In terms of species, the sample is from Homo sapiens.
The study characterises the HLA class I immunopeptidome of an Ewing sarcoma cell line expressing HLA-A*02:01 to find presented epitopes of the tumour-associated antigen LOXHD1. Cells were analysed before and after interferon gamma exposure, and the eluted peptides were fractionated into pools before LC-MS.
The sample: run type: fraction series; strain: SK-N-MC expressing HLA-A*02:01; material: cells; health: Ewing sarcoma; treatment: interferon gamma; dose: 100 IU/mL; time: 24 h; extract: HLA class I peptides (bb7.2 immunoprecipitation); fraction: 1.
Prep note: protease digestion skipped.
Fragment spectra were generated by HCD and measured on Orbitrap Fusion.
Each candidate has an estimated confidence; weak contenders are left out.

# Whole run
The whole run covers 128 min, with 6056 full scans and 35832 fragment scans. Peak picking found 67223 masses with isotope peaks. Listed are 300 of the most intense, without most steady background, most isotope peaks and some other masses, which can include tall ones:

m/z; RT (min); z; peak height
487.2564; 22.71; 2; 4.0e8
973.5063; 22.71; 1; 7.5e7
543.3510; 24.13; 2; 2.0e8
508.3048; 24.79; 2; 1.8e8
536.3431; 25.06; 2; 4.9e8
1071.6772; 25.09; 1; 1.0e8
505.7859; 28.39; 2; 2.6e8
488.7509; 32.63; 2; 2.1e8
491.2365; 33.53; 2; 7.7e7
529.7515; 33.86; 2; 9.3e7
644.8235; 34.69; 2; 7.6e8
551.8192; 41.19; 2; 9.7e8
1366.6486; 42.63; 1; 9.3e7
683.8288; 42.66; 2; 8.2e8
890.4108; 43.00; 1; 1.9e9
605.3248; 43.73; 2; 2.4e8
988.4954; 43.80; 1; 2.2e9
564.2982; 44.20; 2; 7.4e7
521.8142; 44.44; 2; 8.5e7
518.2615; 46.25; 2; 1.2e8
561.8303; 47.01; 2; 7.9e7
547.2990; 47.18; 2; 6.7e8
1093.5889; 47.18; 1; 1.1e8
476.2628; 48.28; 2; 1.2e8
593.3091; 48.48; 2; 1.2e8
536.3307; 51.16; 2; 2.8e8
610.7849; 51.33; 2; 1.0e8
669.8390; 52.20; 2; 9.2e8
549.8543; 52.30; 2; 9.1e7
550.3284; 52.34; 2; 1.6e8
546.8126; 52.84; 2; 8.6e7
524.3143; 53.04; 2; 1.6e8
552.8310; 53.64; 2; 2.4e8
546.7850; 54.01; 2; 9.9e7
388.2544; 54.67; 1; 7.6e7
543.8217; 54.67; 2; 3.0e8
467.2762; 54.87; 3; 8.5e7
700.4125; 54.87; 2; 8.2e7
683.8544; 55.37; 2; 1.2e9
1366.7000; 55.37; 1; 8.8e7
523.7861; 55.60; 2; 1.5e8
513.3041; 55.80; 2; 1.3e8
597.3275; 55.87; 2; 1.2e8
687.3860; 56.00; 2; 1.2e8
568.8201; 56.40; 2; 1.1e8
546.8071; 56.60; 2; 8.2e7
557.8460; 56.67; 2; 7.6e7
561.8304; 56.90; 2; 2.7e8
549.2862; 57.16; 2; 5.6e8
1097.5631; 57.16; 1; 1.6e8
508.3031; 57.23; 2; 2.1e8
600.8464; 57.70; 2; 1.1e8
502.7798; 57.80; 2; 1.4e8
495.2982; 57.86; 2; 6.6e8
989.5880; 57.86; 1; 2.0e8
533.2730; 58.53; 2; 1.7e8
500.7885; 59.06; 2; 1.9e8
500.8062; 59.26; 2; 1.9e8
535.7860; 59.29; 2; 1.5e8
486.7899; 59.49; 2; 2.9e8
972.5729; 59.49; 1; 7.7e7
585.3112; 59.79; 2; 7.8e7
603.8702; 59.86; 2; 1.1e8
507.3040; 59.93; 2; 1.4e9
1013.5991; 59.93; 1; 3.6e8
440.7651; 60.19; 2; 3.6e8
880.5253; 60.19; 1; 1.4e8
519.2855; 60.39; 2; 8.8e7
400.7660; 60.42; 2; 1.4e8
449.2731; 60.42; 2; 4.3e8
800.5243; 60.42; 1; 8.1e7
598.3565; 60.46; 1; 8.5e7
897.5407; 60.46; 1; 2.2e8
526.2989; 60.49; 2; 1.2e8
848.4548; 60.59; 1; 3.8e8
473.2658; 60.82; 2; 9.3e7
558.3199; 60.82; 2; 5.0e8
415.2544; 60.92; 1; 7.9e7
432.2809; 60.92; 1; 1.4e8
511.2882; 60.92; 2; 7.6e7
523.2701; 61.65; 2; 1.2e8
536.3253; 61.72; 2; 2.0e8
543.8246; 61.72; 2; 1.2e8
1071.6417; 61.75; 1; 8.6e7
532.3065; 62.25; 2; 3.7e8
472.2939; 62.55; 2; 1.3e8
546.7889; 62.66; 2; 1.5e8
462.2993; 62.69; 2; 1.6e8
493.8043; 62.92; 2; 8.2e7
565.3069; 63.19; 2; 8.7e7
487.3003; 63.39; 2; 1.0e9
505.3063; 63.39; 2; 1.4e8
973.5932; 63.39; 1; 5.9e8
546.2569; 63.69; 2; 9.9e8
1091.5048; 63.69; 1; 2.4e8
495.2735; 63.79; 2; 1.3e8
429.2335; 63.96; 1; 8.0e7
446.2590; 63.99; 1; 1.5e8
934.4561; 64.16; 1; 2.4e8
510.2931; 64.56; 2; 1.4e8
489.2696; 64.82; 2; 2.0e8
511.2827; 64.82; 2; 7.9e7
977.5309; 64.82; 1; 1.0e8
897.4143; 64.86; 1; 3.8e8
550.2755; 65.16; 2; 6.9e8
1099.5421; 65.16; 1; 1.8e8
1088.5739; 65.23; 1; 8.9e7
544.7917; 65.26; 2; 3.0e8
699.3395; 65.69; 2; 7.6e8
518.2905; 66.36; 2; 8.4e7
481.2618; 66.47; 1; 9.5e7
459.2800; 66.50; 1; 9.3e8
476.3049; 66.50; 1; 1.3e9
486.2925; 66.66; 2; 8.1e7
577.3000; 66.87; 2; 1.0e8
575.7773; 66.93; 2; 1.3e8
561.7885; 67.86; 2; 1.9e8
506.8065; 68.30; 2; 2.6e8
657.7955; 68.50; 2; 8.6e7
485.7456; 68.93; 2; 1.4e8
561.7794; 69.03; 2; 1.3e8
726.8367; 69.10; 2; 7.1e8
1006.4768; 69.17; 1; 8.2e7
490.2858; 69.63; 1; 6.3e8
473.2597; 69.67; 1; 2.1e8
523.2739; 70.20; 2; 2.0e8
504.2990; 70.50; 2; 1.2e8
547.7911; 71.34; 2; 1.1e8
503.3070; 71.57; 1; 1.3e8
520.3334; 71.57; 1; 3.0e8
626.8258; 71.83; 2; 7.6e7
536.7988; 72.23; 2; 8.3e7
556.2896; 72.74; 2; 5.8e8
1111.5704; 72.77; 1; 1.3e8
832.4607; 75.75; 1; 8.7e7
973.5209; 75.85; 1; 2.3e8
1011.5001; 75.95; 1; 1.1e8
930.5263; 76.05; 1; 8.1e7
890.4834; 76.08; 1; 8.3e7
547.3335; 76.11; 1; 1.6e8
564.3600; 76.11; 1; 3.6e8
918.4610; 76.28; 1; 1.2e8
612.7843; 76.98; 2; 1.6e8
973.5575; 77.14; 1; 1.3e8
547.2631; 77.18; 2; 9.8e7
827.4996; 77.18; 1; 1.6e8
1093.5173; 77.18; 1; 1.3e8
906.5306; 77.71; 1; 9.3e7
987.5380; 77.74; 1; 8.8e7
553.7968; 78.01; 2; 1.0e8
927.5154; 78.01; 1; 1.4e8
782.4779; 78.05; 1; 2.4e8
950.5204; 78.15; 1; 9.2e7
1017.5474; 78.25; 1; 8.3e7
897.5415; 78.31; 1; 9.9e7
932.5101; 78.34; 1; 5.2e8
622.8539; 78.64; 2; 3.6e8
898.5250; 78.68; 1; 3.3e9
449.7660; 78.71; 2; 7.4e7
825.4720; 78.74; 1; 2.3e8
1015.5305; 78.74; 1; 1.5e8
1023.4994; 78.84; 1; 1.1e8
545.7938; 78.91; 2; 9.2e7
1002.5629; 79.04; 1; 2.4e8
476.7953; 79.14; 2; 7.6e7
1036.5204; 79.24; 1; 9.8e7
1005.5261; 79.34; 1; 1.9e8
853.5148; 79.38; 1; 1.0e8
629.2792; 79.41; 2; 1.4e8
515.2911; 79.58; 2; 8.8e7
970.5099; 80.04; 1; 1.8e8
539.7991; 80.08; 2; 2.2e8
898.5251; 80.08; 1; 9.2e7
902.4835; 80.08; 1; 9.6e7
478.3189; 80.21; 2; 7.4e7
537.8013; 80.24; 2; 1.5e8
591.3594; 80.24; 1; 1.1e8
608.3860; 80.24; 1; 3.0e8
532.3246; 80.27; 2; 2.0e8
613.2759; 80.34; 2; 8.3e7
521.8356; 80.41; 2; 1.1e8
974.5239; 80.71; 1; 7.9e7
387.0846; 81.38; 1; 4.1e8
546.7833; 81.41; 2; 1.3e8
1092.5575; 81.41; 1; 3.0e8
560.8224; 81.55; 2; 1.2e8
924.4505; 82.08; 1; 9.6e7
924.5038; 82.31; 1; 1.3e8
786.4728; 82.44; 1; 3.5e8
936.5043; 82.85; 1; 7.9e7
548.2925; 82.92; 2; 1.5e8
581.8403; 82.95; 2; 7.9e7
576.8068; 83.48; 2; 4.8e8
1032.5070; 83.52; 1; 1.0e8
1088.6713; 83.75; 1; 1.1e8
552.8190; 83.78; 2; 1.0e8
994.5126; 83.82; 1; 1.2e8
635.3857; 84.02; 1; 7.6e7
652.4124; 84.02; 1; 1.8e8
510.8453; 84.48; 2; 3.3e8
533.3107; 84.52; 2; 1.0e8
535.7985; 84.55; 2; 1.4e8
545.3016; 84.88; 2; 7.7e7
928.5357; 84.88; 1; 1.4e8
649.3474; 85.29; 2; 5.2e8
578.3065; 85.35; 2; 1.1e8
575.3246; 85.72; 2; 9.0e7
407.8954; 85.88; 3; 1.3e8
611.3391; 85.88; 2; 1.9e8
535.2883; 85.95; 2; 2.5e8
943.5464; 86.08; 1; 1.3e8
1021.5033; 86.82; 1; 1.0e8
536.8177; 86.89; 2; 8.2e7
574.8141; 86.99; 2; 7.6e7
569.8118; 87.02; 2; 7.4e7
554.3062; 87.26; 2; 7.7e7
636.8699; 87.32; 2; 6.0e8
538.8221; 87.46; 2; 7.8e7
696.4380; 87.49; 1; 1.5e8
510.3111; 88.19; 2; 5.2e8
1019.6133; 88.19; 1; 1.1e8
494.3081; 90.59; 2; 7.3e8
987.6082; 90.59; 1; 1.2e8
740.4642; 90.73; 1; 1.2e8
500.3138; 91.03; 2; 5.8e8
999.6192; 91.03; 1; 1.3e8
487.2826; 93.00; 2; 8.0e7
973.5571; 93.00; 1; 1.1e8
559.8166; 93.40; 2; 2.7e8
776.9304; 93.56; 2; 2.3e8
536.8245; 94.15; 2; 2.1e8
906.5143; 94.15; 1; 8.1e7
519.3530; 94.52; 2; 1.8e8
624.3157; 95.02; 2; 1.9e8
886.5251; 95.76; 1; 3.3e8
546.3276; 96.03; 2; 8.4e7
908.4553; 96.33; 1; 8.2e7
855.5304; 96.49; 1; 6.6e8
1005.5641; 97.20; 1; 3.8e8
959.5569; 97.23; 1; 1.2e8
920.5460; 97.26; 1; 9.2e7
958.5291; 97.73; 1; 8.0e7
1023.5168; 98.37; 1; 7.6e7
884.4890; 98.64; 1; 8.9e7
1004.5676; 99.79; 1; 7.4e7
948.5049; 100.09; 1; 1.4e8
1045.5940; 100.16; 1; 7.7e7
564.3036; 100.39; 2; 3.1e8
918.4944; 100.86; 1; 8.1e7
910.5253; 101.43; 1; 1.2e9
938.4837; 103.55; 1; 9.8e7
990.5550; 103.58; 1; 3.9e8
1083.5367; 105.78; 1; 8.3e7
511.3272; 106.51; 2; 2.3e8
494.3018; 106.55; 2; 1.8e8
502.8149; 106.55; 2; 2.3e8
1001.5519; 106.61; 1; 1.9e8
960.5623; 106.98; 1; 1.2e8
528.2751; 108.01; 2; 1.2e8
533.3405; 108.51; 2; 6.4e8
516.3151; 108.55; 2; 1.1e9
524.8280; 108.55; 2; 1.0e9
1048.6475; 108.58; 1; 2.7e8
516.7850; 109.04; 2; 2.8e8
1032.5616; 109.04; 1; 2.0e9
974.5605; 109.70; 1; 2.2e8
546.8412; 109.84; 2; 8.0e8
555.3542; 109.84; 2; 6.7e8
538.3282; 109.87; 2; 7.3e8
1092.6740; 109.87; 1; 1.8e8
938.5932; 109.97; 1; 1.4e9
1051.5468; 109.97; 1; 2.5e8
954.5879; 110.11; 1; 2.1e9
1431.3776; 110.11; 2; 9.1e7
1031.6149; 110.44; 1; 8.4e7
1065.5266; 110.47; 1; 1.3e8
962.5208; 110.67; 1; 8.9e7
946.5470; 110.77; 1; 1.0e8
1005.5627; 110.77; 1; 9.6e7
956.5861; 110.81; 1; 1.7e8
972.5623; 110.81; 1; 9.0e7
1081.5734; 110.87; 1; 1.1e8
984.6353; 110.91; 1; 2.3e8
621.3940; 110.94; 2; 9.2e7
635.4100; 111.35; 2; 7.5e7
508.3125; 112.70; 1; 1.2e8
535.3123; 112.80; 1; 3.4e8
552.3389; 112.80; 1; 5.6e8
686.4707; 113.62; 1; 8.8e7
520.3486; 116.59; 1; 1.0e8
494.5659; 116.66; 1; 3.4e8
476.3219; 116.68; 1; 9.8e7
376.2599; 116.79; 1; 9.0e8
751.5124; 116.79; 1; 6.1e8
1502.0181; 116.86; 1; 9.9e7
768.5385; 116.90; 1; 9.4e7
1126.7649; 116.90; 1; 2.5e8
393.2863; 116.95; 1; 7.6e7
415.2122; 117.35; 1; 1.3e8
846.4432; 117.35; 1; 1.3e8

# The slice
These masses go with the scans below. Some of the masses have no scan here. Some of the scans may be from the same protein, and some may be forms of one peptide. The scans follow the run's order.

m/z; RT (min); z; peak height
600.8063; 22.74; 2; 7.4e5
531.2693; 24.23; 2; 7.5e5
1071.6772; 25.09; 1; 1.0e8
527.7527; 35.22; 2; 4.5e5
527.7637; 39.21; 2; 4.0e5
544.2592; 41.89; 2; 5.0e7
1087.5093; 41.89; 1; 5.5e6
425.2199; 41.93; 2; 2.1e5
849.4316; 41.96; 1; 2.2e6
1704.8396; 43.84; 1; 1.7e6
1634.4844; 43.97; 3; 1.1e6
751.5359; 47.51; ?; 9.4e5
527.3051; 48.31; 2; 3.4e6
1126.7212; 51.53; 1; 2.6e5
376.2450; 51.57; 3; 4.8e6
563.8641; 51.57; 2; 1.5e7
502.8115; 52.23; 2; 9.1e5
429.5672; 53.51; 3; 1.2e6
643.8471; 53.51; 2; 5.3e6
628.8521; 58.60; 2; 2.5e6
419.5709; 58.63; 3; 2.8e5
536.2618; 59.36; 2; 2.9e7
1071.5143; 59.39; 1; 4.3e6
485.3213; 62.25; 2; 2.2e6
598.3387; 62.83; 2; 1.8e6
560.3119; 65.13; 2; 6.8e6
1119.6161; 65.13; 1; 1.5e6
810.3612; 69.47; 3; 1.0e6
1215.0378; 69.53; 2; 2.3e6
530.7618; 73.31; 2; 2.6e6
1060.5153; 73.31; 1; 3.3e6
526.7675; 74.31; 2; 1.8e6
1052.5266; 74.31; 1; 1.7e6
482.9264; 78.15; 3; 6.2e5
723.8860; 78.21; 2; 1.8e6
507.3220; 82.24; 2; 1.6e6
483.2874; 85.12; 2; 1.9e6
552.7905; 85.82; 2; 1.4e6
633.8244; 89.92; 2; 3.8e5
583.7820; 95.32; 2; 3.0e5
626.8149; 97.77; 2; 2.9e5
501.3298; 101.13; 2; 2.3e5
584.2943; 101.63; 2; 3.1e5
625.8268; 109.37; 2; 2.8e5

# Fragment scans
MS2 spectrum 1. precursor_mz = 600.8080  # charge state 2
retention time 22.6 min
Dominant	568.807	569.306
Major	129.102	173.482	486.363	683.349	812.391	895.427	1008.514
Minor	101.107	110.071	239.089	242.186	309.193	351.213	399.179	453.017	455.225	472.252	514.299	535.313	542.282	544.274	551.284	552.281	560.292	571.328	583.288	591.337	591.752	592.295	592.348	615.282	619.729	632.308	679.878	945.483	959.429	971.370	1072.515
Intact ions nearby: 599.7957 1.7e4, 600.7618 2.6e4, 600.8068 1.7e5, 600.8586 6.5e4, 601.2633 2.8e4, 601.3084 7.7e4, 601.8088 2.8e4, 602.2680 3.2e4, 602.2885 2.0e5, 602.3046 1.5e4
Best candidate: KLM(ox)ENPPREA
Reliability: 99%
Next best: none close
From: Thyrotroph embryonic factor (TEF, Q10587)
Peak identities:
  101.107 a1
  242.186 b2
  351.213 PPR internal
  455.225 y4-NH3
  472.252 y4
  552.281 y5-NH3
  568.807 parent-CH4SO(2+)
  569.306 y5
  592.295 parent-NH3(2+)
  615.282 b5-NH3
  632.308 b5
  683.349 y6
  812.391 y7
  895.427 y8-CH4SO
  959.429 y8
  1008.514 y9-CH4SO
  1072.515 y9

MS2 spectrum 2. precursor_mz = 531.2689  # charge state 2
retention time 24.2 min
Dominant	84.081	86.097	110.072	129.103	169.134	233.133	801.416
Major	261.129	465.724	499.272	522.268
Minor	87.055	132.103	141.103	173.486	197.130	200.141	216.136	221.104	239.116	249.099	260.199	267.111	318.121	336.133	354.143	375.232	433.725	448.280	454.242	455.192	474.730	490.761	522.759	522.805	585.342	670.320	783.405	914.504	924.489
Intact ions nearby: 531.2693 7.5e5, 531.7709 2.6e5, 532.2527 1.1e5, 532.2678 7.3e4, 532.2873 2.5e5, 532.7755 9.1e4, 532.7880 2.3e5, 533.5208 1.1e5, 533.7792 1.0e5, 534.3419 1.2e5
Best candidate: M(ox)LSEHTSKL
Reliability: 99%
Next best: none close
From: Midasin (MDN1, Q9NU22)
Peak identities:
  84.081 imm K-NH3
  86.097 imm L/I
  110.072 imm H
  132.103 y1
  197.130 b2-CH4SO
  216.136 SK internal
  221.104 HT-H2O internal
  233.133 a2
  239.116 HT internal
  249.099 EH-H2O internal
  260.199 y2
  261.129 b2
  267.111 EH internal
  336.133 SEH-H2O internal
  354.143 SEH internal
  448.280 y4
  454.242 HTSK internal
  455.192 SEHT internal
  465.724 b8(2+)
  499.272 parent-CH4SO(2+)
  522.268 parent-H2O(2+)
  522.759 parent-NH3(2+)
  585.342 y5
  783.405 y7-H2O
  801.416 y7
  914.504 y8

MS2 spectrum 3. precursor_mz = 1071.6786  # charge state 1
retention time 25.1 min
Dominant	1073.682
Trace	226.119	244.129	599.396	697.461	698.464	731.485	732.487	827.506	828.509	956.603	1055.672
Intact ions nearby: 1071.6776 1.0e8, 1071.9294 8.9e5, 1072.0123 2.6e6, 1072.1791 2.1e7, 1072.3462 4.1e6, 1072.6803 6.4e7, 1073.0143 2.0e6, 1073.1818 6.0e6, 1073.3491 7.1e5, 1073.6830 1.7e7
Best candidate: ILDKKVEKV
Reliability: 60%
Next best: other (40%)
From: Heat shock protein HSP 90-beta (HSP90AB1, P08238) (or a close relative), if the peptide is right
Peak identities:
  697.461 b6
  827.506 y7-H2O

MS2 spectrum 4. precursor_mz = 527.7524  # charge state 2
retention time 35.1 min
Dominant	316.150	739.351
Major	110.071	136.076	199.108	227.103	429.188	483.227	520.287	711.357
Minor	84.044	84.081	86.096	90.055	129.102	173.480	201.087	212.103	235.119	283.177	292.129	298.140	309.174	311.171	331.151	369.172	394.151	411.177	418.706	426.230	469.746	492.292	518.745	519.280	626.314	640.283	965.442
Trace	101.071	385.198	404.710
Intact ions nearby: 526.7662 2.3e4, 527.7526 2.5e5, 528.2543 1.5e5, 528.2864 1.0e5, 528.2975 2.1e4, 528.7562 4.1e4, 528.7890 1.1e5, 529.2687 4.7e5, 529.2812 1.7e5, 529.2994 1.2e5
Best candidate: YQHPNVPEA
Reliability: 99%
Next best: none close
From: Midasin (MDN1, Q9NU22)
Peak identities:
  84.044 imm E-H2O
  90.055 y1
  101.071 imm Q
  110.071 imm H
  136.076 imm Y
  199.108 PE-CO internal
  201.087 y2-H2O
  212.103 PN internal
  227.103 PE internal
  235.119 HP internal
  292.129 b2
  298.140 y3-H2O
  311.171 PNV internal
  316.150 y3
  411.177 b3-H2O
  418.706 b7(2+)
  429.188 b3
  483.227 b8(2+)
  518.745 parent-H2O(2+)
  626.314 y6
  640.283 b5
  711.357 a6
  739.351 b6
  965.442 b8

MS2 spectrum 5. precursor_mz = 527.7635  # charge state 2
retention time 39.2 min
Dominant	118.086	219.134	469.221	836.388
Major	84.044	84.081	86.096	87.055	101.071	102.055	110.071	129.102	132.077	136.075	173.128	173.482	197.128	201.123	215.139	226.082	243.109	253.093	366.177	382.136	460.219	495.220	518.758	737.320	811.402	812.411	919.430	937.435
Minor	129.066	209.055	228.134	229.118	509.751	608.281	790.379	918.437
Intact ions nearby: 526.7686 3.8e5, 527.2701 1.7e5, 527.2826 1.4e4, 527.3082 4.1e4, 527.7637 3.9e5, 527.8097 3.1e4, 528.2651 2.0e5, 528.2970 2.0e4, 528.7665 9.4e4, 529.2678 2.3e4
Best candidate: NQIDHEVTV
Reliability: 99%
Next best: none close
From: Midasin (MDN1, Q9NU22)
Peak identities:
  84.044 imm E-H2O
  86.096 imm L/I
  87.055 a1
  101.071 imm Q
  102.055 imm E
  110.071 imm H
  118.086 y1
  201.123 y2-H2O
  219.134 y2
  226.082 b2-NH3
  229.118 ID internal
  243.109 b2
  253.093 DH internal
  366.177 IDH internal
  382.136 DHE internal
  460.219 b8-H2O(2+)
  469.221 b8(2+)
  495.220 IDHE internal
  518.758 parent-H2O(2+)
  608.281 b5
  737.320 b6
  812.411 y7
  836.388 b7
  919.430 b8-H2O
  937.435 b8

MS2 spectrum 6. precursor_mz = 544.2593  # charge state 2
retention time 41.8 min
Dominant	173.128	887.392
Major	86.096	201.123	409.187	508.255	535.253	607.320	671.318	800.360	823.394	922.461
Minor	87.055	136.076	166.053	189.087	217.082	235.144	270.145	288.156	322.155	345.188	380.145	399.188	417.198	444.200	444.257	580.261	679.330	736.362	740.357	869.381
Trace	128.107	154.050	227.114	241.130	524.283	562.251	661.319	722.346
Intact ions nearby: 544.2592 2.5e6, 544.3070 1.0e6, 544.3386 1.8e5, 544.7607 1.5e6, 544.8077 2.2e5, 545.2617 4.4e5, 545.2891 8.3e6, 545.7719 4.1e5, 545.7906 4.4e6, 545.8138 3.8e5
Best candidate: SLSEYVSRM(ox)
Reliability: 99%
Next best: none close
From: Heat shock protein HSP 90-beta (HSP90AB1, P08238)
Peak identities:
  86.096 imm L/I
  136.076 imm Y
  166.053 y1
  173.128 a2
  189.087 SE-CO internal
  201.123 b2
  217.082 SE internal
  270.145 b3-H2O
  288.156 b3
  322.155 y2
  345.188 y3-CH4SO
  380.145 SEY internal
  399.188 b4-H2O
  409.187 y3
  417.198 b4
  444.200 y7(2+)
  444.257 y4-CH4SO
  508.255 y4
  535.253 parent-H2O(2+)
  562.251 b5-H2O
  580.261 b5
  607.320 y5-CH4SO
  661.319 b6-H2O
  671.318 y5
  679.330 b6
  736.362 y6-CH4SO
  800.360 y6
  823.394 y7-CH4SO
  869.381 y7-H2O
  887.392 y7
  922.461 b8

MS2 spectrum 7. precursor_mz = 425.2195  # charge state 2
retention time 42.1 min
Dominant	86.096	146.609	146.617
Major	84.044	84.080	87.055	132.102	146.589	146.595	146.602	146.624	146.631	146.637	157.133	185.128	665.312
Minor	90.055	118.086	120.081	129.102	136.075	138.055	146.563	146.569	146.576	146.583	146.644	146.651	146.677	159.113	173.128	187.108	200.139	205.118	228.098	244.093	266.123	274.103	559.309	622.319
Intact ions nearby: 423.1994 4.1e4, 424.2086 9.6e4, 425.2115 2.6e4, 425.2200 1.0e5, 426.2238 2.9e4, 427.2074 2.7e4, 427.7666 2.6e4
Best candidate: ALSSSLSNA
Reliability: 90%
Next best: none close
From: U5 small nuclear ribonucleoprotein 200 kDa helicase (SNRNP200, O75643)
Peak identities:
  86.096 imm L/I
  87.055 imm N
  90.055 y1
  157.133 a2
  185.128 b2
  274.103 y3-NH3
  559.309 b6
  665.312 y7

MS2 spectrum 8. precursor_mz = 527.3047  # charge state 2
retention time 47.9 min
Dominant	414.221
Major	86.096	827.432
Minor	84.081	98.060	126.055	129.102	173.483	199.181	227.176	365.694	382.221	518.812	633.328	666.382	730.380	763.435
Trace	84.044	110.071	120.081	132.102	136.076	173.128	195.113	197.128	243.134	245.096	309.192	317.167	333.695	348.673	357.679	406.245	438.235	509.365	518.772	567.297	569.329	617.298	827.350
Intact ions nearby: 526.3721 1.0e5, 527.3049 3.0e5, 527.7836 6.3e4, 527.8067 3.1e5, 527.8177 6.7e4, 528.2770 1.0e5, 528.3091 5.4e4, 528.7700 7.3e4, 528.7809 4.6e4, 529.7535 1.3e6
Best candidate: no peptide assigned

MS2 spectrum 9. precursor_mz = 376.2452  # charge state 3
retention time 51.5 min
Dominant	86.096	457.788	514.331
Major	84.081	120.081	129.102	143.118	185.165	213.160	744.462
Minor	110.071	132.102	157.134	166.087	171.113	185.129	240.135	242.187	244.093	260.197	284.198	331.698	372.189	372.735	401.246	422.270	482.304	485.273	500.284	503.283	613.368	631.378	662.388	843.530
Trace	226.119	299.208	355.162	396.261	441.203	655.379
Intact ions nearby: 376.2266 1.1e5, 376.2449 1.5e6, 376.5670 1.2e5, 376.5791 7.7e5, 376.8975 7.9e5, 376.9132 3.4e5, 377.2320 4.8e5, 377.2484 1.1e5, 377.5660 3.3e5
Best candidate: VLAVLKNEKL
Reliability: 99%
Next best: none close
From: U5 small nuclear ribonucleoprotein 200 kDa helicase (SNRNP200, O75643)
Peak identities:
  84.081 imm K-NH3
  86.096 imm L/I
  132.102 y1
  143.118 AV-CO internal
  157.134 LA-CO internal
  171.113 AV internal
  185.129 LA internal
  185.165 a2
  213.160 b2
  242.187 y2-H2O
  244.093 NE internal
  260.197 y2
  284.198 b3
  372.189 KNE internal
  372.735 y6(2+)
  422.270 y7(2+)
  457.788 y8(2+)
  485.273 y4-H2O
  500.284 KNEK internal
  503.283 y4
  514.331 y9(2+)
  613.368 y5-H2O
  631.378 y5
  744.462 y6
  843.530 y7

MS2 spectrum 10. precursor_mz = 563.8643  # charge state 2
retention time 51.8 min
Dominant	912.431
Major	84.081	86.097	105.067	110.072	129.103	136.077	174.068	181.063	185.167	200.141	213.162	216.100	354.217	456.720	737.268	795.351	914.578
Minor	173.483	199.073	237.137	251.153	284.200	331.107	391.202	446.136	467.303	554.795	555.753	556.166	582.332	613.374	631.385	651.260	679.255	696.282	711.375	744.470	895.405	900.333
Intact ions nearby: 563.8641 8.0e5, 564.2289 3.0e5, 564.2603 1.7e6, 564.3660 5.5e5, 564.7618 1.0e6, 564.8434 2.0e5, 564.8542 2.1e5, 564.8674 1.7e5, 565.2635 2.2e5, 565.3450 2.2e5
The same neutral mass as scan 9, at another charge and at about the same time. The peaks in common include that scan's b2, b3, y5 and y6.
Best candidate: VLAVLKNEKL
Reliability: 90%
Next best: none close
From: U5 small nuclear ribonucleoprotein 200 kDa helicase (SNRNP200, O75643)
Peak identities:
  84.081 imm K-NH3
  86.097 imm L/I
  185.167 a2
  213.162 b2
  284.200 b3
  613.374 y5-H2O
  631.385 y5
  744.470 y6
  914.578 y8

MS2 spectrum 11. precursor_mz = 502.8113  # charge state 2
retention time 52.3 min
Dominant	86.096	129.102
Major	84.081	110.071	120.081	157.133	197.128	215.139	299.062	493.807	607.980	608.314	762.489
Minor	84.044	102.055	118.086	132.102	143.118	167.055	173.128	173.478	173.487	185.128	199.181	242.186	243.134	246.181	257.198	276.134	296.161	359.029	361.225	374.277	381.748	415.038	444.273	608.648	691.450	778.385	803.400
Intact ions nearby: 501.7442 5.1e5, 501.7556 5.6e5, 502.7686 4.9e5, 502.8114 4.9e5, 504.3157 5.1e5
Best candidate: ELAGFIKKV
Reliability: 98%
Next best: none close
From: E3 ubiquitin-protein ligase TTC3 (TTC3, P53804)
Peak identities:
  84.044 imm E-H2O
  84.081 imm K-NH3
  86.096 imm L/I
  102.055 a1
  118.086 y1
  120.081 imm F
  157.133 LA-CO internal
  185.128 LA internal
  215.139 a2
  242.186 IK internal
  243.134 b2
  246.181 y2
  257.198 KK internal
  276.134 AGF internal
  296.161 b3-H2O
  374.277 y3
  381.748 y7(2+)
  444.273 b8(2+)
  493.807 parent-H2O(2+)
  691.450 y6
  762.489 y7

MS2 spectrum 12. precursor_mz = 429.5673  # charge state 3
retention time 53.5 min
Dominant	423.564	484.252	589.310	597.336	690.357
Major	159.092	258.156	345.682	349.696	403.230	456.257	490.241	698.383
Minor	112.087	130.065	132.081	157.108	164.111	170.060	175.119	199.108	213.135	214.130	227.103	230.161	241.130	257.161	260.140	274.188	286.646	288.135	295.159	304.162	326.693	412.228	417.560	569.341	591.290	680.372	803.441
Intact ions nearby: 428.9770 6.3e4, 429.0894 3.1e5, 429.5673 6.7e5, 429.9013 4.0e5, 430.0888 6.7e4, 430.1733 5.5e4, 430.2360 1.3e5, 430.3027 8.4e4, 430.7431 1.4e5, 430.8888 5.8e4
Best candidate: RTPELTWERV
Reliability: 99%
Next best: none close
From: Adenosylhomocysteinase 3 (AHCYL2, Q96HN2) (or a close relative)
Peak identities:
  112.087 imm R-NH3
  159.092 imm W
  199.108 TP internal
  227.103 PE internal
  230.161 a2
  241.130 b2-NH3
  257.161 y2-NH3
  258.156 b2
  260.140 TW-CO internal
  274.188 y2
  286.646 y4-NH3(2+)
  288.135 TW internal
  295.159 y4(2+)
  345.682 y5(2+)
  349.696 b6(2+)
  403.230 y3
  423.564 parent-H2O(3+)
  456.257 a4
  484.252 b4
  569.341 a5
  589.310 y4
  597.336 b5
  680.372 b6-H2O
  690.357 y5
  698.383 b6
  803.441 y6

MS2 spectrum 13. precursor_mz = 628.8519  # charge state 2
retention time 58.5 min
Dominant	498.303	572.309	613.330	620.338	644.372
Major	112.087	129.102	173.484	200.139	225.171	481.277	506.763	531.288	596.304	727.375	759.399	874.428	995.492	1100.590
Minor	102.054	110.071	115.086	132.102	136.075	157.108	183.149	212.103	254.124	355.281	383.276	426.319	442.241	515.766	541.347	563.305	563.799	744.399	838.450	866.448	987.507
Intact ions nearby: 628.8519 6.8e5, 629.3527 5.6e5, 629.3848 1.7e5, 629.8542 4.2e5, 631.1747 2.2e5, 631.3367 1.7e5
Best candidate: RLLDDNRELL
Reliability: 99%
Next best: none close
From: Midasin (MDN1, Q9NU22)
Peak identities:
  102.054 imm E
  112.087 imm R-NH3
  132.102 y1
  355.281 a3
  383.276 b3
  442.241 b7(2+)
  481.277 b4-NH3
  498.303 b4
  506.763 b8(2+)
  563.305 b9(2+)
  596.304 b5-NH3
  613.330 b5
  620.338 parent-NH3(2+)
  644.372 y5
  727.375 b6
  759.399 y6
  866.448 b7-NH3
  874.428 y7
  987.507 y8
  995.492 b8-NH3
  1100.590 y9

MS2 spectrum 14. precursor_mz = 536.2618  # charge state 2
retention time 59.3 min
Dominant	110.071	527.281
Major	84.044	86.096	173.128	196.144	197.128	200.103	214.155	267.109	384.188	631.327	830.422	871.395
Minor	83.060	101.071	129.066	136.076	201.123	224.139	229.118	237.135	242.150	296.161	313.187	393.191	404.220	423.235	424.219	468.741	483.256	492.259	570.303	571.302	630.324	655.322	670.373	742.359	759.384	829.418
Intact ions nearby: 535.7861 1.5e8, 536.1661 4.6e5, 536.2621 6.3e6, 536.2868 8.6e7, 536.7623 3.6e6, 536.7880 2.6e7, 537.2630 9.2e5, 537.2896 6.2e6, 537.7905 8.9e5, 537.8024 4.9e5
Compared with scan 6, this peptide measures about 16.00 Da lighter. Shared peaks include that scan's b2. Shifted by that mass: scan 6's y3 to 393.191, y4 to 492.259, y5 to 655.322, y7 to 871.395.
Best candidate: SLSEYVSRM
Reliability: 99%
Next best: none close
From: Heat shock protein HSP 90-beta (HSP90AB1, P08238)
Peak identities:
  84.044 imm E-H2O
  86.096 imm L/I
  136.076 imm Y
  173.128 a2
  201.123 b2
  393.191 y3
  492.259 y4
  655.322 y5
  871.395 y7
Another precursor seems to contribute: QLAQFVHEV [z=2] - b2 242.150, b3 313.187, y3 384.188, y4 483.256, y5 630.324, y7 829.418

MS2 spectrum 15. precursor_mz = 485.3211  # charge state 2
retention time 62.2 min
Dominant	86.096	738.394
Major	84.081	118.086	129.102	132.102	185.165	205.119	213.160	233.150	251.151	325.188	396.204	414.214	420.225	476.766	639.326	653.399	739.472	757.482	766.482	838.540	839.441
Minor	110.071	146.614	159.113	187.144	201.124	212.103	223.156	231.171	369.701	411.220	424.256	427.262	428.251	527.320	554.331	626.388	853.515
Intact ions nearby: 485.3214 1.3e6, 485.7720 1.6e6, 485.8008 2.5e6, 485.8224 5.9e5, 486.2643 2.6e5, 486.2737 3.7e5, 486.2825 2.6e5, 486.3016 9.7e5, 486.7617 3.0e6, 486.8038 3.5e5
Best candidate: LVAEKVVVI
Reliability: 80%
Next best: other (20%)
From: Heat shock protein HSP 90-beta (HSP90AB1, P08238), if the peptide is right
Peak identities:
  84.081 imm K-NH3
  86.096 imm L/I
  132.102 y1
  185.165 a2
  213.160 b2
  231.171 y2
  428.251 VAEK internal
  739.472 b7
  757.482 y7
  838.540 b8
Another precursor seems to contribute: HLYPGAVTI [z=2] - y2 233.150, b2 251.151, b3 414.214, b6 639.326, b7 738.394, b8 839.441

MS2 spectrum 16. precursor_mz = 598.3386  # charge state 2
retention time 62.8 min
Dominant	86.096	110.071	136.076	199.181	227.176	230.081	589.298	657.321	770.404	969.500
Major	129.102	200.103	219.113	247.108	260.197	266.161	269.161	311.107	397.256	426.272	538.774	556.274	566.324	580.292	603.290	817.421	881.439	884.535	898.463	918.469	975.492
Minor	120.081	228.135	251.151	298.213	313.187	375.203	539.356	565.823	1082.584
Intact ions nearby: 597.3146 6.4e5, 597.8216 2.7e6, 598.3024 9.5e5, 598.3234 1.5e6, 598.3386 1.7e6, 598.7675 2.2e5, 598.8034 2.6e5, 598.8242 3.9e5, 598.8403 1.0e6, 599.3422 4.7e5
Best candidate: ILAQITGTEHL
Reliability: 99%
Next best: none close
From: PDZ and LIM domain protein 5 (PDLIM5, Q96HC4)
Peak identities:
  86.096 imm L/I
  110.071 imm H
  199.181 a2
  200.103 AQ internal
  227.176 b2
  251.151 y2-H2O
  269.161 y2
  298.213 b3
  313.187 LAQ internal
  426.272 b4
  539.356 b5
  556.274 y5
  657.321 y6
  770.404 y7
  881.439 y8-NH3
  898.463 y8
  969.500 y9
  1082.584 y10

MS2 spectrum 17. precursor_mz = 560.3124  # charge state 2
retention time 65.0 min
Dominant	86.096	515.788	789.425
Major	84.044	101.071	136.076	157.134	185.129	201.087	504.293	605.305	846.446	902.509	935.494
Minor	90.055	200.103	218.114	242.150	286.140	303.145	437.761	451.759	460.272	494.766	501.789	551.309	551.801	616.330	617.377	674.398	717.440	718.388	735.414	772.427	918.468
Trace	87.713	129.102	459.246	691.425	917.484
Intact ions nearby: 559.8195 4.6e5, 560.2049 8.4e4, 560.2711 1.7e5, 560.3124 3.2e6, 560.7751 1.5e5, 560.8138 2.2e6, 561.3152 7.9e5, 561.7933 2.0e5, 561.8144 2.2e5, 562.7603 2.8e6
Best candidate: ALYRIGDLQA
Reliability: 99%
Next best: none close
From: Amino acid transporter heavy chain SLC3A2 (SLC3A2, P08195)
Peak identities:
  84.044 imm Q-NH3
  86.096 imm L/I
  90.055 y1
  101.071 imm Q
  136.076 imm Y
  157.134 a2
  185.129 b2
  200.103 y2-H2O
  201.087 y2-NH3
  218.114 y2
  242.150 LQ internal
  286.140 IGD internal
  451.759 b8(2+)
  459.246 y8-H2O(2+)
  504.293 b4
  515.788 b9(2+)
  551.309 parent-H2O(2+)
  551.801 parent-NH3(2+)
  616.330 y6
  617.377 b5
  674.398 b6
  772.427 y7
  789.425 b7
  902.509 b8
  917.484 y8-H2O
  918.468 y8-NH3
  935.494 y8

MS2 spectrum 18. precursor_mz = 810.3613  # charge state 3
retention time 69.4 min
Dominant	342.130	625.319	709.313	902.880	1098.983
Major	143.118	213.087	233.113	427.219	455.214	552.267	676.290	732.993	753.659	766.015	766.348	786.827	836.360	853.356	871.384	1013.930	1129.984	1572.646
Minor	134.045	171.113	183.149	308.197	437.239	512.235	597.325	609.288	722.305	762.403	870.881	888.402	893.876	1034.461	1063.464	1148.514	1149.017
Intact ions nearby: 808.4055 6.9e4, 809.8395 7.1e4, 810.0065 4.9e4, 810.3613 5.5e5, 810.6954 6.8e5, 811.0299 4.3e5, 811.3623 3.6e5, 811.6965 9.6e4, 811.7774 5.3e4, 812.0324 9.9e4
Best candidate: AVPDEIPPLEGDEDASRM(ox)EEVD
Reliability: 90%
Next best: none close
From: Heat shock protein HSP 90-beta (HSP90AB1, P08238) (or a close relative)
Peak identities:
  134.045 y1
  143.118 a2
  171.113 b2
  233.113 y2
  308.197 IPP internal
  342.130 PDE internal
  437.239 EIPP internal
  455.214 PDEI internal
  512.235 b5
  552.267 PDEIP internal
  597.325 a6
  609.288 PPLEGD internal
  625.319 b6
  753.659 y20(3+)
  870.881 y16-CH4SO(2+)
  871.384 y16-CH4SO(2+)+i
  888.402 y8-CH4SO
  893.876 y16-H2O(2+)
  902.880 y16(2+)
  1034.461 b19(2+)
  1098.983 b20(2+)
  1129.984 y20(2+)
  1148.514 b21(2+)
  1149.017 b21(2+)+i

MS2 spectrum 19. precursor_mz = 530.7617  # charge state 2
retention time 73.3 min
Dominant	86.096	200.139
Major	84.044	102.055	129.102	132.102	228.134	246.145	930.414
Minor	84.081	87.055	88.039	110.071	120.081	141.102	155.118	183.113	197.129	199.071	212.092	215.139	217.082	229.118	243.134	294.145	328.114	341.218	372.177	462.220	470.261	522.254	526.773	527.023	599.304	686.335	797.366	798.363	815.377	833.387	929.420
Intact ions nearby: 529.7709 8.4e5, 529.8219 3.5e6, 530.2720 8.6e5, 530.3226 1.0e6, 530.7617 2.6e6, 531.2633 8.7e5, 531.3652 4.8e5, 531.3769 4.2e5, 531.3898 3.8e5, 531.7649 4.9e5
Best candidate: NILEESENL
Reliability: 99%
Next best: none close
From: Eukaryotic translation initiation factor 3 subunit C-like protein (EIF3CL, B5ME19) (or a close relative)
Peak identities:
  84.044 imm E-H2O
  86.096 imm L/I
  87.055 a1
  102.055 imm E
  132.102 y1
  199.071 ES-H2O internal
  200.139 a2
  215.139 LE-CO internal
  217.082 ES internal
  228.134 b2
  229.118 y2-NH3
  243.134 LE internal
  246.145 y2
  341.218 b3
  372.177 LEE internal
  462.220 y4
  470.261 b4
  599.304 b5
  686.335 b6
  797.366 b7-H2O
  798.363 b7-H2O+i
  815.377 b7
  833.387 y7
  929.420 b8

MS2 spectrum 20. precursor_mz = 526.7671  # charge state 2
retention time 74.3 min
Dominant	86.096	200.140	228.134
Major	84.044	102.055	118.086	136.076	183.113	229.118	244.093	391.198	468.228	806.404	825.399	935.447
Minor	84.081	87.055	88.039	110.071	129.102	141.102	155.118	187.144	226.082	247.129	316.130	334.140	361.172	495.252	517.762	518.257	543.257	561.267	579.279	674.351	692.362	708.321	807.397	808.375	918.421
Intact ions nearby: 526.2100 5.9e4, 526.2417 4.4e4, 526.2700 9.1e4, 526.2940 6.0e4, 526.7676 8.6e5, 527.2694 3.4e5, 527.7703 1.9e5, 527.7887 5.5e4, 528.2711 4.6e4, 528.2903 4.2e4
Best candidate: NIYSTLNEV
Reliability: 99%
Next best: none close
From: Adenosylhomocysteinase 3 (AHCYL2, Q96HN2)
Peak identities:
  84.044 imm E-H2O
  86.096 imm L/I
  87.055 a1
  102.055 imm E
  118.086 y1
  136.076 imm Y
  200.140 a2
  226.082 NE-H2O internal
  228.134 b2
  229.118 y2-H2O
  244.093 NE internal
  247.129 y2
  361.172 y3
  391.198 b3
  517.762 parent-H2O(2+)
  518.257 parent-NH3(2+)
  561.267 b5-H2O
  579.279 b5
  674.351 b6-H2O
  692.362 b6
  806.404 b7
  808.375 y7-NH3
  825.399 y7
  918.421 b8-NH3
  935.447 b8

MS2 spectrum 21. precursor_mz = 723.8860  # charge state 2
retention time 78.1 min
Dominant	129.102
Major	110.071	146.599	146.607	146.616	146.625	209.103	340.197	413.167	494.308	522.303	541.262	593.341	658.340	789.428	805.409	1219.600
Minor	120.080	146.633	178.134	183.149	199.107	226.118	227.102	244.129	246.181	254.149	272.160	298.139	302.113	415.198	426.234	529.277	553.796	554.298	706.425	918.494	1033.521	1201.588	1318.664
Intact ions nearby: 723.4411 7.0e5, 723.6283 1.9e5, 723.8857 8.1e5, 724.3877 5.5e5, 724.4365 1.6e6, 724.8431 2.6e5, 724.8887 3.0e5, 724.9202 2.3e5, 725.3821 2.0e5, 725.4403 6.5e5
Best candidate: KVWDLFPEADKV
Reliability: 99%
Next best: none close
From: Eukaryotic translation initiation factor 3 subunit C-like protein (EIF3CL, B5ME19) (or a close relative)
Peak identities:
  120.080 imm F
  246.181 y2
  298.139 PEA internal
  413.167 PEAD internal
  415.198 WDL internal
  529.277 b4
  541.262 PEADK internal
  658.340 y6
  789.428 b6
  805.409 y7
  918.494 y8
  1033.521 y9
  1201.588 b10
  1219.600 y10
  1318.664 y11

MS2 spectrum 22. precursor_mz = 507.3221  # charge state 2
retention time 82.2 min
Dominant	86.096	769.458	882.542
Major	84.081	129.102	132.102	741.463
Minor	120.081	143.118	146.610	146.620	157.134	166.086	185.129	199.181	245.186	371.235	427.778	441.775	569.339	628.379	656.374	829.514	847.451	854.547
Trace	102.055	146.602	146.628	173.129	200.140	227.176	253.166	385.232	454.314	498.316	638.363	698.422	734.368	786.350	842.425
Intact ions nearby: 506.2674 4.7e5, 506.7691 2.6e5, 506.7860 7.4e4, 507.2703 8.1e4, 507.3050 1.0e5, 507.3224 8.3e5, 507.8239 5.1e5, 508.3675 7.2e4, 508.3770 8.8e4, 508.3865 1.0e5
Best candidate: ALLRDSLLI
Reliability: 99%
Next best: none close
From: Midasin (MDN1, Q9NU22)
Peak identities:
  86.096 imm L/I
  132.102 y1
  157.134 a2
  185.129 b2
  227.176 y2-H2O
  245.186 y2
  385.232 b7(2+)
  441.775 b8(2+)
  454.314 b4
  498.316 parent-H2O(2+)
  569.339 b5
  628.379 a6
  638.363 b6-H2O
  656.374 b6
  698.422 y6-H2O
  741.463 a7
  769.458 b7
  829.514 y7
  854.547 a8
  882.542 b8

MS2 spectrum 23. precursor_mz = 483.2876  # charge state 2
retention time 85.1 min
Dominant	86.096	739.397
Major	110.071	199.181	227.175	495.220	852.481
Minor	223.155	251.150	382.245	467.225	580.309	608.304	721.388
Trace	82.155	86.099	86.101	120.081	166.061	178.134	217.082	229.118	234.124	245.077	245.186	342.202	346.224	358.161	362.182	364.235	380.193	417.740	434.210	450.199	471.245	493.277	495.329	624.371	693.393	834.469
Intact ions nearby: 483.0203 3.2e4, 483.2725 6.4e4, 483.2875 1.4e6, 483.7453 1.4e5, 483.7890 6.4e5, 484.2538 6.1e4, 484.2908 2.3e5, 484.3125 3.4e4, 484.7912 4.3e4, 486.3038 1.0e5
Best candidate: ILDEIHLL
Reliability: 60%
Next best: IIDEIHLL (40%)
The I/L forms fit the peaks equally well.
From: U5 small nuclear ribonucleoprotein 200 kDa helicase (SNRNP200, O75643) (or a close relative)
Peak identities (first sequence):
  86.096 imm L/I
  110.071 imm H
  199.181 a2
  217.082 DE-CO internal
  223.155 IH-CO internal
  227.175 b2
  229.118 LD internal
  245.077 DE internal
  245.186 y2
  251.150 IH internal
  342.202 b3
  358.161 LDE internal
  362.182 EIH-H2O internal
  364.235 y3-H2O
  380.193 EIH internal
  382.245 y3
  417.740 b7(2+)
  471.245 b4
  493.277 EIHL internal
  495.220 DEIH internal
  495.329 y4
  624.371 y5
  693.393 a6
  721.388 b6
  739.397 y6
  834.469 b7
  852.481 y7

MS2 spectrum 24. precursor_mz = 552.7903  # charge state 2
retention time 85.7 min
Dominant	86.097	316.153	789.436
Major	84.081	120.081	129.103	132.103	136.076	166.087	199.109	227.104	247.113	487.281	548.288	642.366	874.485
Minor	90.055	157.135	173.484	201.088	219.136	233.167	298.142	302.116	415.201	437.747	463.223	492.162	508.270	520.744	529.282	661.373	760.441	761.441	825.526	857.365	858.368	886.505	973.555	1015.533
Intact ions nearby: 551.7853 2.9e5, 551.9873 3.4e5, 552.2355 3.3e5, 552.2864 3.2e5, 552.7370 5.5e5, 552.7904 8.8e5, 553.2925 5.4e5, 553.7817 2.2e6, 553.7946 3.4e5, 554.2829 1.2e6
Against scan 21, this peptide measures about 342.19 Da lighter. The peaks in common include scan 21's b4 and b6. Shifted by that mass: that scan's y6 to 316.153 (y3 here), y7 to 463.223 (y4 here).
Best candidate: KVWDLFPEA
Reliability: 99%
Next best: none close
From: Eukaryotic translation initiation factor 3 subunit C-like protein (EIF3CL, B5ME19) (or a close relative)
Peak identities:
  84.081 imm K-NH3
  86.097 imm L/I
  90.055 y1
  120.081 imm F
  199.109 PE-CO internal
  201.088 y2-H2O
  227.104 PE internal
  298.142 y3-H2O
  302.116 WD internal
  316.153 y3
  415.201 WDL internal
  463.223 y4
  508.270 b8(2+)
  529.282 b4
  642.366 b5
  761.441 a6
  789.436 b6
  1015.533 b8

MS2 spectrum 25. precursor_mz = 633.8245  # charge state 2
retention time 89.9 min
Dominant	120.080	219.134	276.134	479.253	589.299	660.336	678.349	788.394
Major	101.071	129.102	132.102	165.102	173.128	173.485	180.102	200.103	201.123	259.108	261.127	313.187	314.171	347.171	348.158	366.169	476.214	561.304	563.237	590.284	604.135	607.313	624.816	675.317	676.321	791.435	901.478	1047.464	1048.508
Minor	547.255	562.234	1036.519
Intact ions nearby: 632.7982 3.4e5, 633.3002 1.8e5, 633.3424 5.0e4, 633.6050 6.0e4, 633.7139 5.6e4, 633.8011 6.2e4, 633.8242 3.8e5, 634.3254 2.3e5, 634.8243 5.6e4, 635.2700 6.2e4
Best candidate: FQAEIAQLM(ox)SL
Reliability: 99%
Next best: none close
From: Heat shock protein HSP 90-beta (HSP90AB1, P08238) (or a close relative)
Peak identities:
  101.071 imm Q
  120.080 imm F
  132.102 y1
  200.103 QA internal
  201.123 y2-H2O
  219.134 y2
  259.108 b2-NH3
  261.127 LM(ox) internal
  276.134 b2
  313.187 IAQ internal
  314.171 AEI internal
  347.171 b3
  348.158 y3-H2O
  366.169 y3
  476.214 b4
  479.253 y4
  561.304 a5
  589.299 b5
  590.284 y5-NH3
  607.313 y5
  624.816 parent-H2O(2+)
  660.336 b6
  678.349 y6
  788.394 b7
  791.435 y7
  901.478 b8
  1048.508 b9

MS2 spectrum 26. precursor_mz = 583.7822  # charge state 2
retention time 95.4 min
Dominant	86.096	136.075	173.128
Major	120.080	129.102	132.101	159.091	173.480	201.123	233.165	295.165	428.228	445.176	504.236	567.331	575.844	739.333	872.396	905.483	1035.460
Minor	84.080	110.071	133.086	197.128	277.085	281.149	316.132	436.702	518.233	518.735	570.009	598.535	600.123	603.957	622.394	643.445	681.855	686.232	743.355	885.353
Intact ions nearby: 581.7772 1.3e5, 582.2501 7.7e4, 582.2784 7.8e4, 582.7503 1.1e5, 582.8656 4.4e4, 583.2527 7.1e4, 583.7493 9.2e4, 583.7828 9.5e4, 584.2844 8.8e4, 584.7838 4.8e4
Best candidate: QLWPAM(ox)EYL
Reliability: 99%
Next best: none close
From: Midasin (MDN1, Q9NU22)
Peak identities:
  86.096 imm L/I
  132.101 y1
  136.075 imm Y
  159.091 imm W
  277.085 M(ox)E internal
  295.165 y2
  316.132 PAM(ox) internal
  428.228 b3
  445.176 PAM(ox)E internal
  739.333 y6
  743.355 b6
  872.396 b7
  1035.460 b8

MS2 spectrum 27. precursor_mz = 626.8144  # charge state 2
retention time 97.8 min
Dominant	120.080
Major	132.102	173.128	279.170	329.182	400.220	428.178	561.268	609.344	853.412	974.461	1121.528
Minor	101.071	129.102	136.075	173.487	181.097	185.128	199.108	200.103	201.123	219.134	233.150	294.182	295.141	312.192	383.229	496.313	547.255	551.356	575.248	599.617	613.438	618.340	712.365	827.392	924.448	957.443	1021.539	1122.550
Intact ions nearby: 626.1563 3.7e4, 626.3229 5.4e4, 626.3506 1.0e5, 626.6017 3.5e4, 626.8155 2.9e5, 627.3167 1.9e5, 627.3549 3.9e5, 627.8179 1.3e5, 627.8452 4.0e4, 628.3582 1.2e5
Best candidate: SLQAPSQDFFL
Reliability: 99%
Next best: none close
From: Probable C-mannosyltransferase DPY19L4 (DPY19L4, Q7Z388)
Peak identities:
  101.071 imm Q
  120.080 imm F
  132.102 y1
  173.128 a2
  200.103 QA internal
  201.123 b2
  279.170 y2
  329.182 b3
  400.220 b4
  428.178 PSQD internal
  575.248 PSQDF internal
  712.365 b7
  827.392 b8
  853.412 y7
  924.448 y8
  974.461 b9
  1121.528 b10

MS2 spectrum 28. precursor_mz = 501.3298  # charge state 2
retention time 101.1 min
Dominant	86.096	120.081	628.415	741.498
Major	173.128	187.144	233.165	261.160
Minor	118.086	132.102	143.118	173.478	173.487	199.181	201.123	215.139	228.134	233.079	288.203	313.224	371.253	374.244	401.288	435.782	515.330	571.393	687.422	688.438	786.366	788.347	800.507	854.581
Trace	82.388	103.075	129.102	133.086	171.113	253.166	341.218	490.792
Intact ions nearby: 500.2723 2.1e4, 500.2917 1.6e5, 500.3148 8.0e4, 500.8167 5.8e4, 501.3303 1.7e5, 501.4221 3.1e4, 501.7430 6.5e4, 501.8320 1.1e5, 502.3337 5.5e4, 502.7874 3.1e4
Best candidate: FLIGGLLRI
Reliability: 99%
Next best: none close
From: E3 ubiquitin-protein ligase TTC3 (TTC3, P53804)
Peak identities:
  86.096 imm L/I
  120.081 imm F
  132.102 y1
  143.118 IG-CO internal
  171.113 IG internal
  228.134 IGG internal
  233.165 a2
  261.160 b2
  288.203 y2
  341.218 LIGG internal
  371.253 y7(2+)
  374.244 b3
  401.288 y3
  435.782 b8(2+)
  571.393 y5
  628.415 y6
  741.498 y7
  854.581 y8

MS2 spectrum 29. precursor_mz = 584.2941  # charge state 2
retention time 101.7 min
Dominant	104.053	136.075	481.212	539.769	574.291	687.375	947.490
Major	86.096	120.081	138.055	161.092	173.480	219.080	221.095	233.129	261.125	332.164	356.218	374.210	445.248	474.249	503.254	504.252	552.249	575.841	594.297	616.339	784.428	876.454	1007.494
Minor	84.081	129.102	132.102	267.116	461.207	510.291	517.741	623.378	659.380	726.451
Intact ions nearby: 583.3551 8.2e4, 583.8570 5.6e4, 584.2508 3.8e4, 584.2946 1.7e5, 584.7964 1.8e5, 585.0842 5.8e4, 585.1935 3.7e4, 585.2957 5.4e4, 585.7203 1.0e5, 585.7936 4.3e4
Best candidate: AM(ox)LLEIPYMA
Reliability: 99%
Next best: none close
From: Eukaryotic translation initiation factor 3 subunit C-like protein (EIF3CL, B5ME19) (or a close relative)
Peak identities:
  86.096 imm L/I
  104.053 imm M
  136.075 imm Y
  219.080 b2
  221.095 y2
  261.125 M(ox)L internal
  332.164 b3
  356.218 LLE internal
  374.210 M(ox)LL internal
  445.248 b4
  481.212 y4
  503.254 M(ox)LLE internal
  510.291 b5-CH4SO
  574.291 b5
  594.297 y5
  623.378 b6-CH4SO
  659.380 a6
  687.375 b6
  784.428 b7
  947.490 b8

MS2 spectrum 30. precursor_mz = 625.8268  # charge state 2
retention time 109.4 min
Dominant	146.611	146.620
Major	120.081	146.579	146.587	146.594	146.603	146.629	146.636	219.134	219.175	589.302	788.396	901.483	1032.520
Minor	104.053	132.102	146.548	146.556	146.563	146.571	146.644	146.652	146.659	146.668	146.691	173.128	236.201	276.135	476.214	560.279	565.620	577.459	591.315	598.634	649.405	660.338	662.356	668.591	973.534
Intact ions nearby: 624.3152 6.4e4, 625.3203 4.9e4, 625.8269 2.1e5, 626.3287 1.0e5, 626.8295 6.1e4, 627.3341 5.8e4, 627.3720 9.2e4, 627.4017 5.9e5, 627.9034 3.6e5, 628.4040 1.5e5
Relative to scan 25, the neutral mass is about 16.00 Da lighter. The peaks in common include scan 25's b2, b4, b5, b6, b7, b8, y1 and y2. Shifted by that mass: that scan's b9 to 1032.520, y5 to 591.315, y6 to 662.356.
Best candidate: FQAEIAQLMSL
Reliability: 99%
Next best: none close
From: Heat shock protein HSP 90-beta (HSP90AB1, P08238) (or a close relative)
Peak identities:
  104.053 imm M
  120.081 imm F
  132.102 y1
  219.134 y2
  276.135 b2
  476.214 b4
  589.302 b5
  591.315 y5
  660.338 b6
  662.356 y6
  788.396 b7
  901.483 b8
  1032.520 b9

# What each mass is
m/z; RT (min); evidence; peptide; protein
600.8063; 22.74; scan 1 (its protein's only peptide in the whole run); KLM(ox)ENPPREA; TEF (rests on one peptide)
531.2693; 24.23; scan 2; M(ox)LSEHTSKL; MDN1
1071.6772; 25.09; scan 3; ILDKKVEKV (uncertain); HSP90AB1 (or a close relative), if the peptide is right
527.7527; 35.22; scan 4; YQHPNVPEA; MDN1
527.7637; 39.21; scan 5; NQIDHEVTV; MDN1
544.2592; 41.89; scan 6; SLSEYVSRM(ox); HSP90AB1
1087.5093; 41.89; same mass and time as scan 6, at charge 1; SLSEYVSRM(ox); HSP90AB1
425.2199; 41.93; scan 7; ALSSSLSNA; SNRNP200
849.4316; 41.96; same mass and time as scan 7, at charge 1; ALSSSLSNA; SNRNP200
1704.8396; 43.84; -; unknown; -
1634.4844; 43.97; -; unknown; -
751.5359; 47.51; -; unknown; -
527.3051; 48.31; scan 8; unknown; -
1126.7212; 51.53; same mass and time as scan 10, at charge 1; VLAVLKNEKL; SNRNP200
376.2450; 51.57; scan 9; VLAVLKNEKL; SNRNP200
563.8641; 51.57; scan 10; VLAVLKNEKL; SNRNP200
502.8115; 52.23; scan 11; ELAGFIKKV; TTC3
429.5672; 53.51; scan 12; RTPELTWERV; AHCYL2 (or a close relative)
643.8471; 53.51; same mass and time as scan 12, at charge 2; RTPELTWERV; AHCYL2 (or a close relative)
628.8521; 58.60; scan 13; RLLDDNRELL; MDN1
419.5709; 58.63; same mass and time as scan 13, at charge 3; RLLDDNRELL; MDN1
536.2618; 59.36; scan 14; SLSEYVSRM; HSP90AB1
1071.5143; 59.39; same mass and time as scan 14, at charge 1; SLSEYVSRM; HSP90AB1
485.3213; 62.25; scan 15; LVAEKVVVI (uncertain); HSP90AB1, if the peptide is right
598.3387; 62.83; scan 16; ILAQITGTEHL; PDLIM5
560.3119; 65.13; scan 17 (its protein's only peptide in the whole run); ALYRIGDLQA; SLC3A2 (rests on one peptide)
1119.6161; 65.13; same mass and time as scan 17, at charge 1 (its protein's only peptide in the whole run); ALYRIGDLQA; SLC3A2 (rests on one peptide)
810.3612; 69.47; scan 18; AVPDEIPPLEGDEDASRM(ox)EEVD; HSP90AB1 (or a close relative)
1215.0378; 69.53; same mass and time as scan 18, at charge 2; AVPDEIPPLEGDEDASRM(ox)EEVD; HSP90AB1 (or a close relative)
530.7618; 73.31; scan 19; NILEESENL; EIF3CL (or a close relative)
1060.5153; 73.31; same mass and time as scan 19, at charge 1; NILEESENL; EIF3CL (or a close relative)
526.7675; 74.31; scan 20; NIYSTLNEV; AHCYL2
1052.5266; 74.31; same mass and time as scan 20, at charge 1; NIYSTLNEV; AHCYL2
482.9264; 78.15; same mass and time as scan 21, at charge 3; KVWDLFPEADKV; EIF3CL (or a close relative)
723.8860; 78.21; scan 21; KVWDLFPEADKV; EIF3CL (or a close relative)
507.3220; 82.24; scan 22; ALLRDSLLI; MDN1
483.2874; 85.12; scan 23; ILDEIHLL (I or L uncertain); SNRNP200 (or a close relative)
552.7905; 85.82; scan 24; KVWDLFPEA; EIF3CL (or a close relative)
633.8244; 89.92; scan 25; FQAEIAQLM(ox)SL; HSP90AB1 (or a close relative)
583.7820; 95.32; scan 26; QLWPAM(ox)EYL; MDN1
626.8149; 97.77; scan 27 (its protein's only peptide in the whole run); SLQAPSQDFFL; DPY19L4 (rests on one peptide)
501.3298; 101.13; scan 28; FLIGGLLRI; TTC3
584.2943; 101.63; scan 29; AM(ox)LLEIPYMA; EIF3CL (or a close relative)
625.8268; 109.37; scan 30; FQAEIAQLMSL; HSP90AB1 (or a close relative)

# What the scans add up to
- Scans 2, 4, 5, 13, 22 and 26: 6 peptides of Midasin (MDN1, Q9NU22). These scans cover residues 583-591, 1166-1175, 1925-1933, 2127-2135, 2929-2937 and 3716-3724 of its 5596 residues.
- Scans 6, 14, 18, 25 and 30: 3 peptides of Heat shock protein HSP 90-beta (HSP90AB1, P08238). These scans cover residues 17-27, 468-476 and 703-724 of its 724 residues. 2 of the peptides could also come from a close relative. Scans 3 and 15 may belong here too.
- Scans 7, 9, 10 and 23: 3 peptides of U5 small nuclear ribonucleoprotein 200 kDa helicase (SNRNP200, O75643). These scans cover residues 139-148, 613-620 and 1489-1497 of its 2136 residues. 1 of the peptides could also come from a close relative.
- Scans 11 and 28: 2 peptides of E3 ubiquitin-protein ligase TTC3 (TTC3, P53804). These scans cover residues 146-154 and 1862-1870 of its 2025 residues.
- Scans 12 and 20: 2 peptides of Adenosylhomocysteinase 3 (AHCYL2, Q96HN2). These scans cover residues 259-267 and 491-500 of its 611 residues. 1 of the peptides could also come from a close relative.
- Scans 19, 21, 24 and 29: 4 peptides of Eukaryotic translation initiation factor 3 subunit C-like protein (EIF3CL, B5ME19). These scans cover residues 424-432, 691-700 and 765-776 of its 914 residues. Each could also come from a close relative.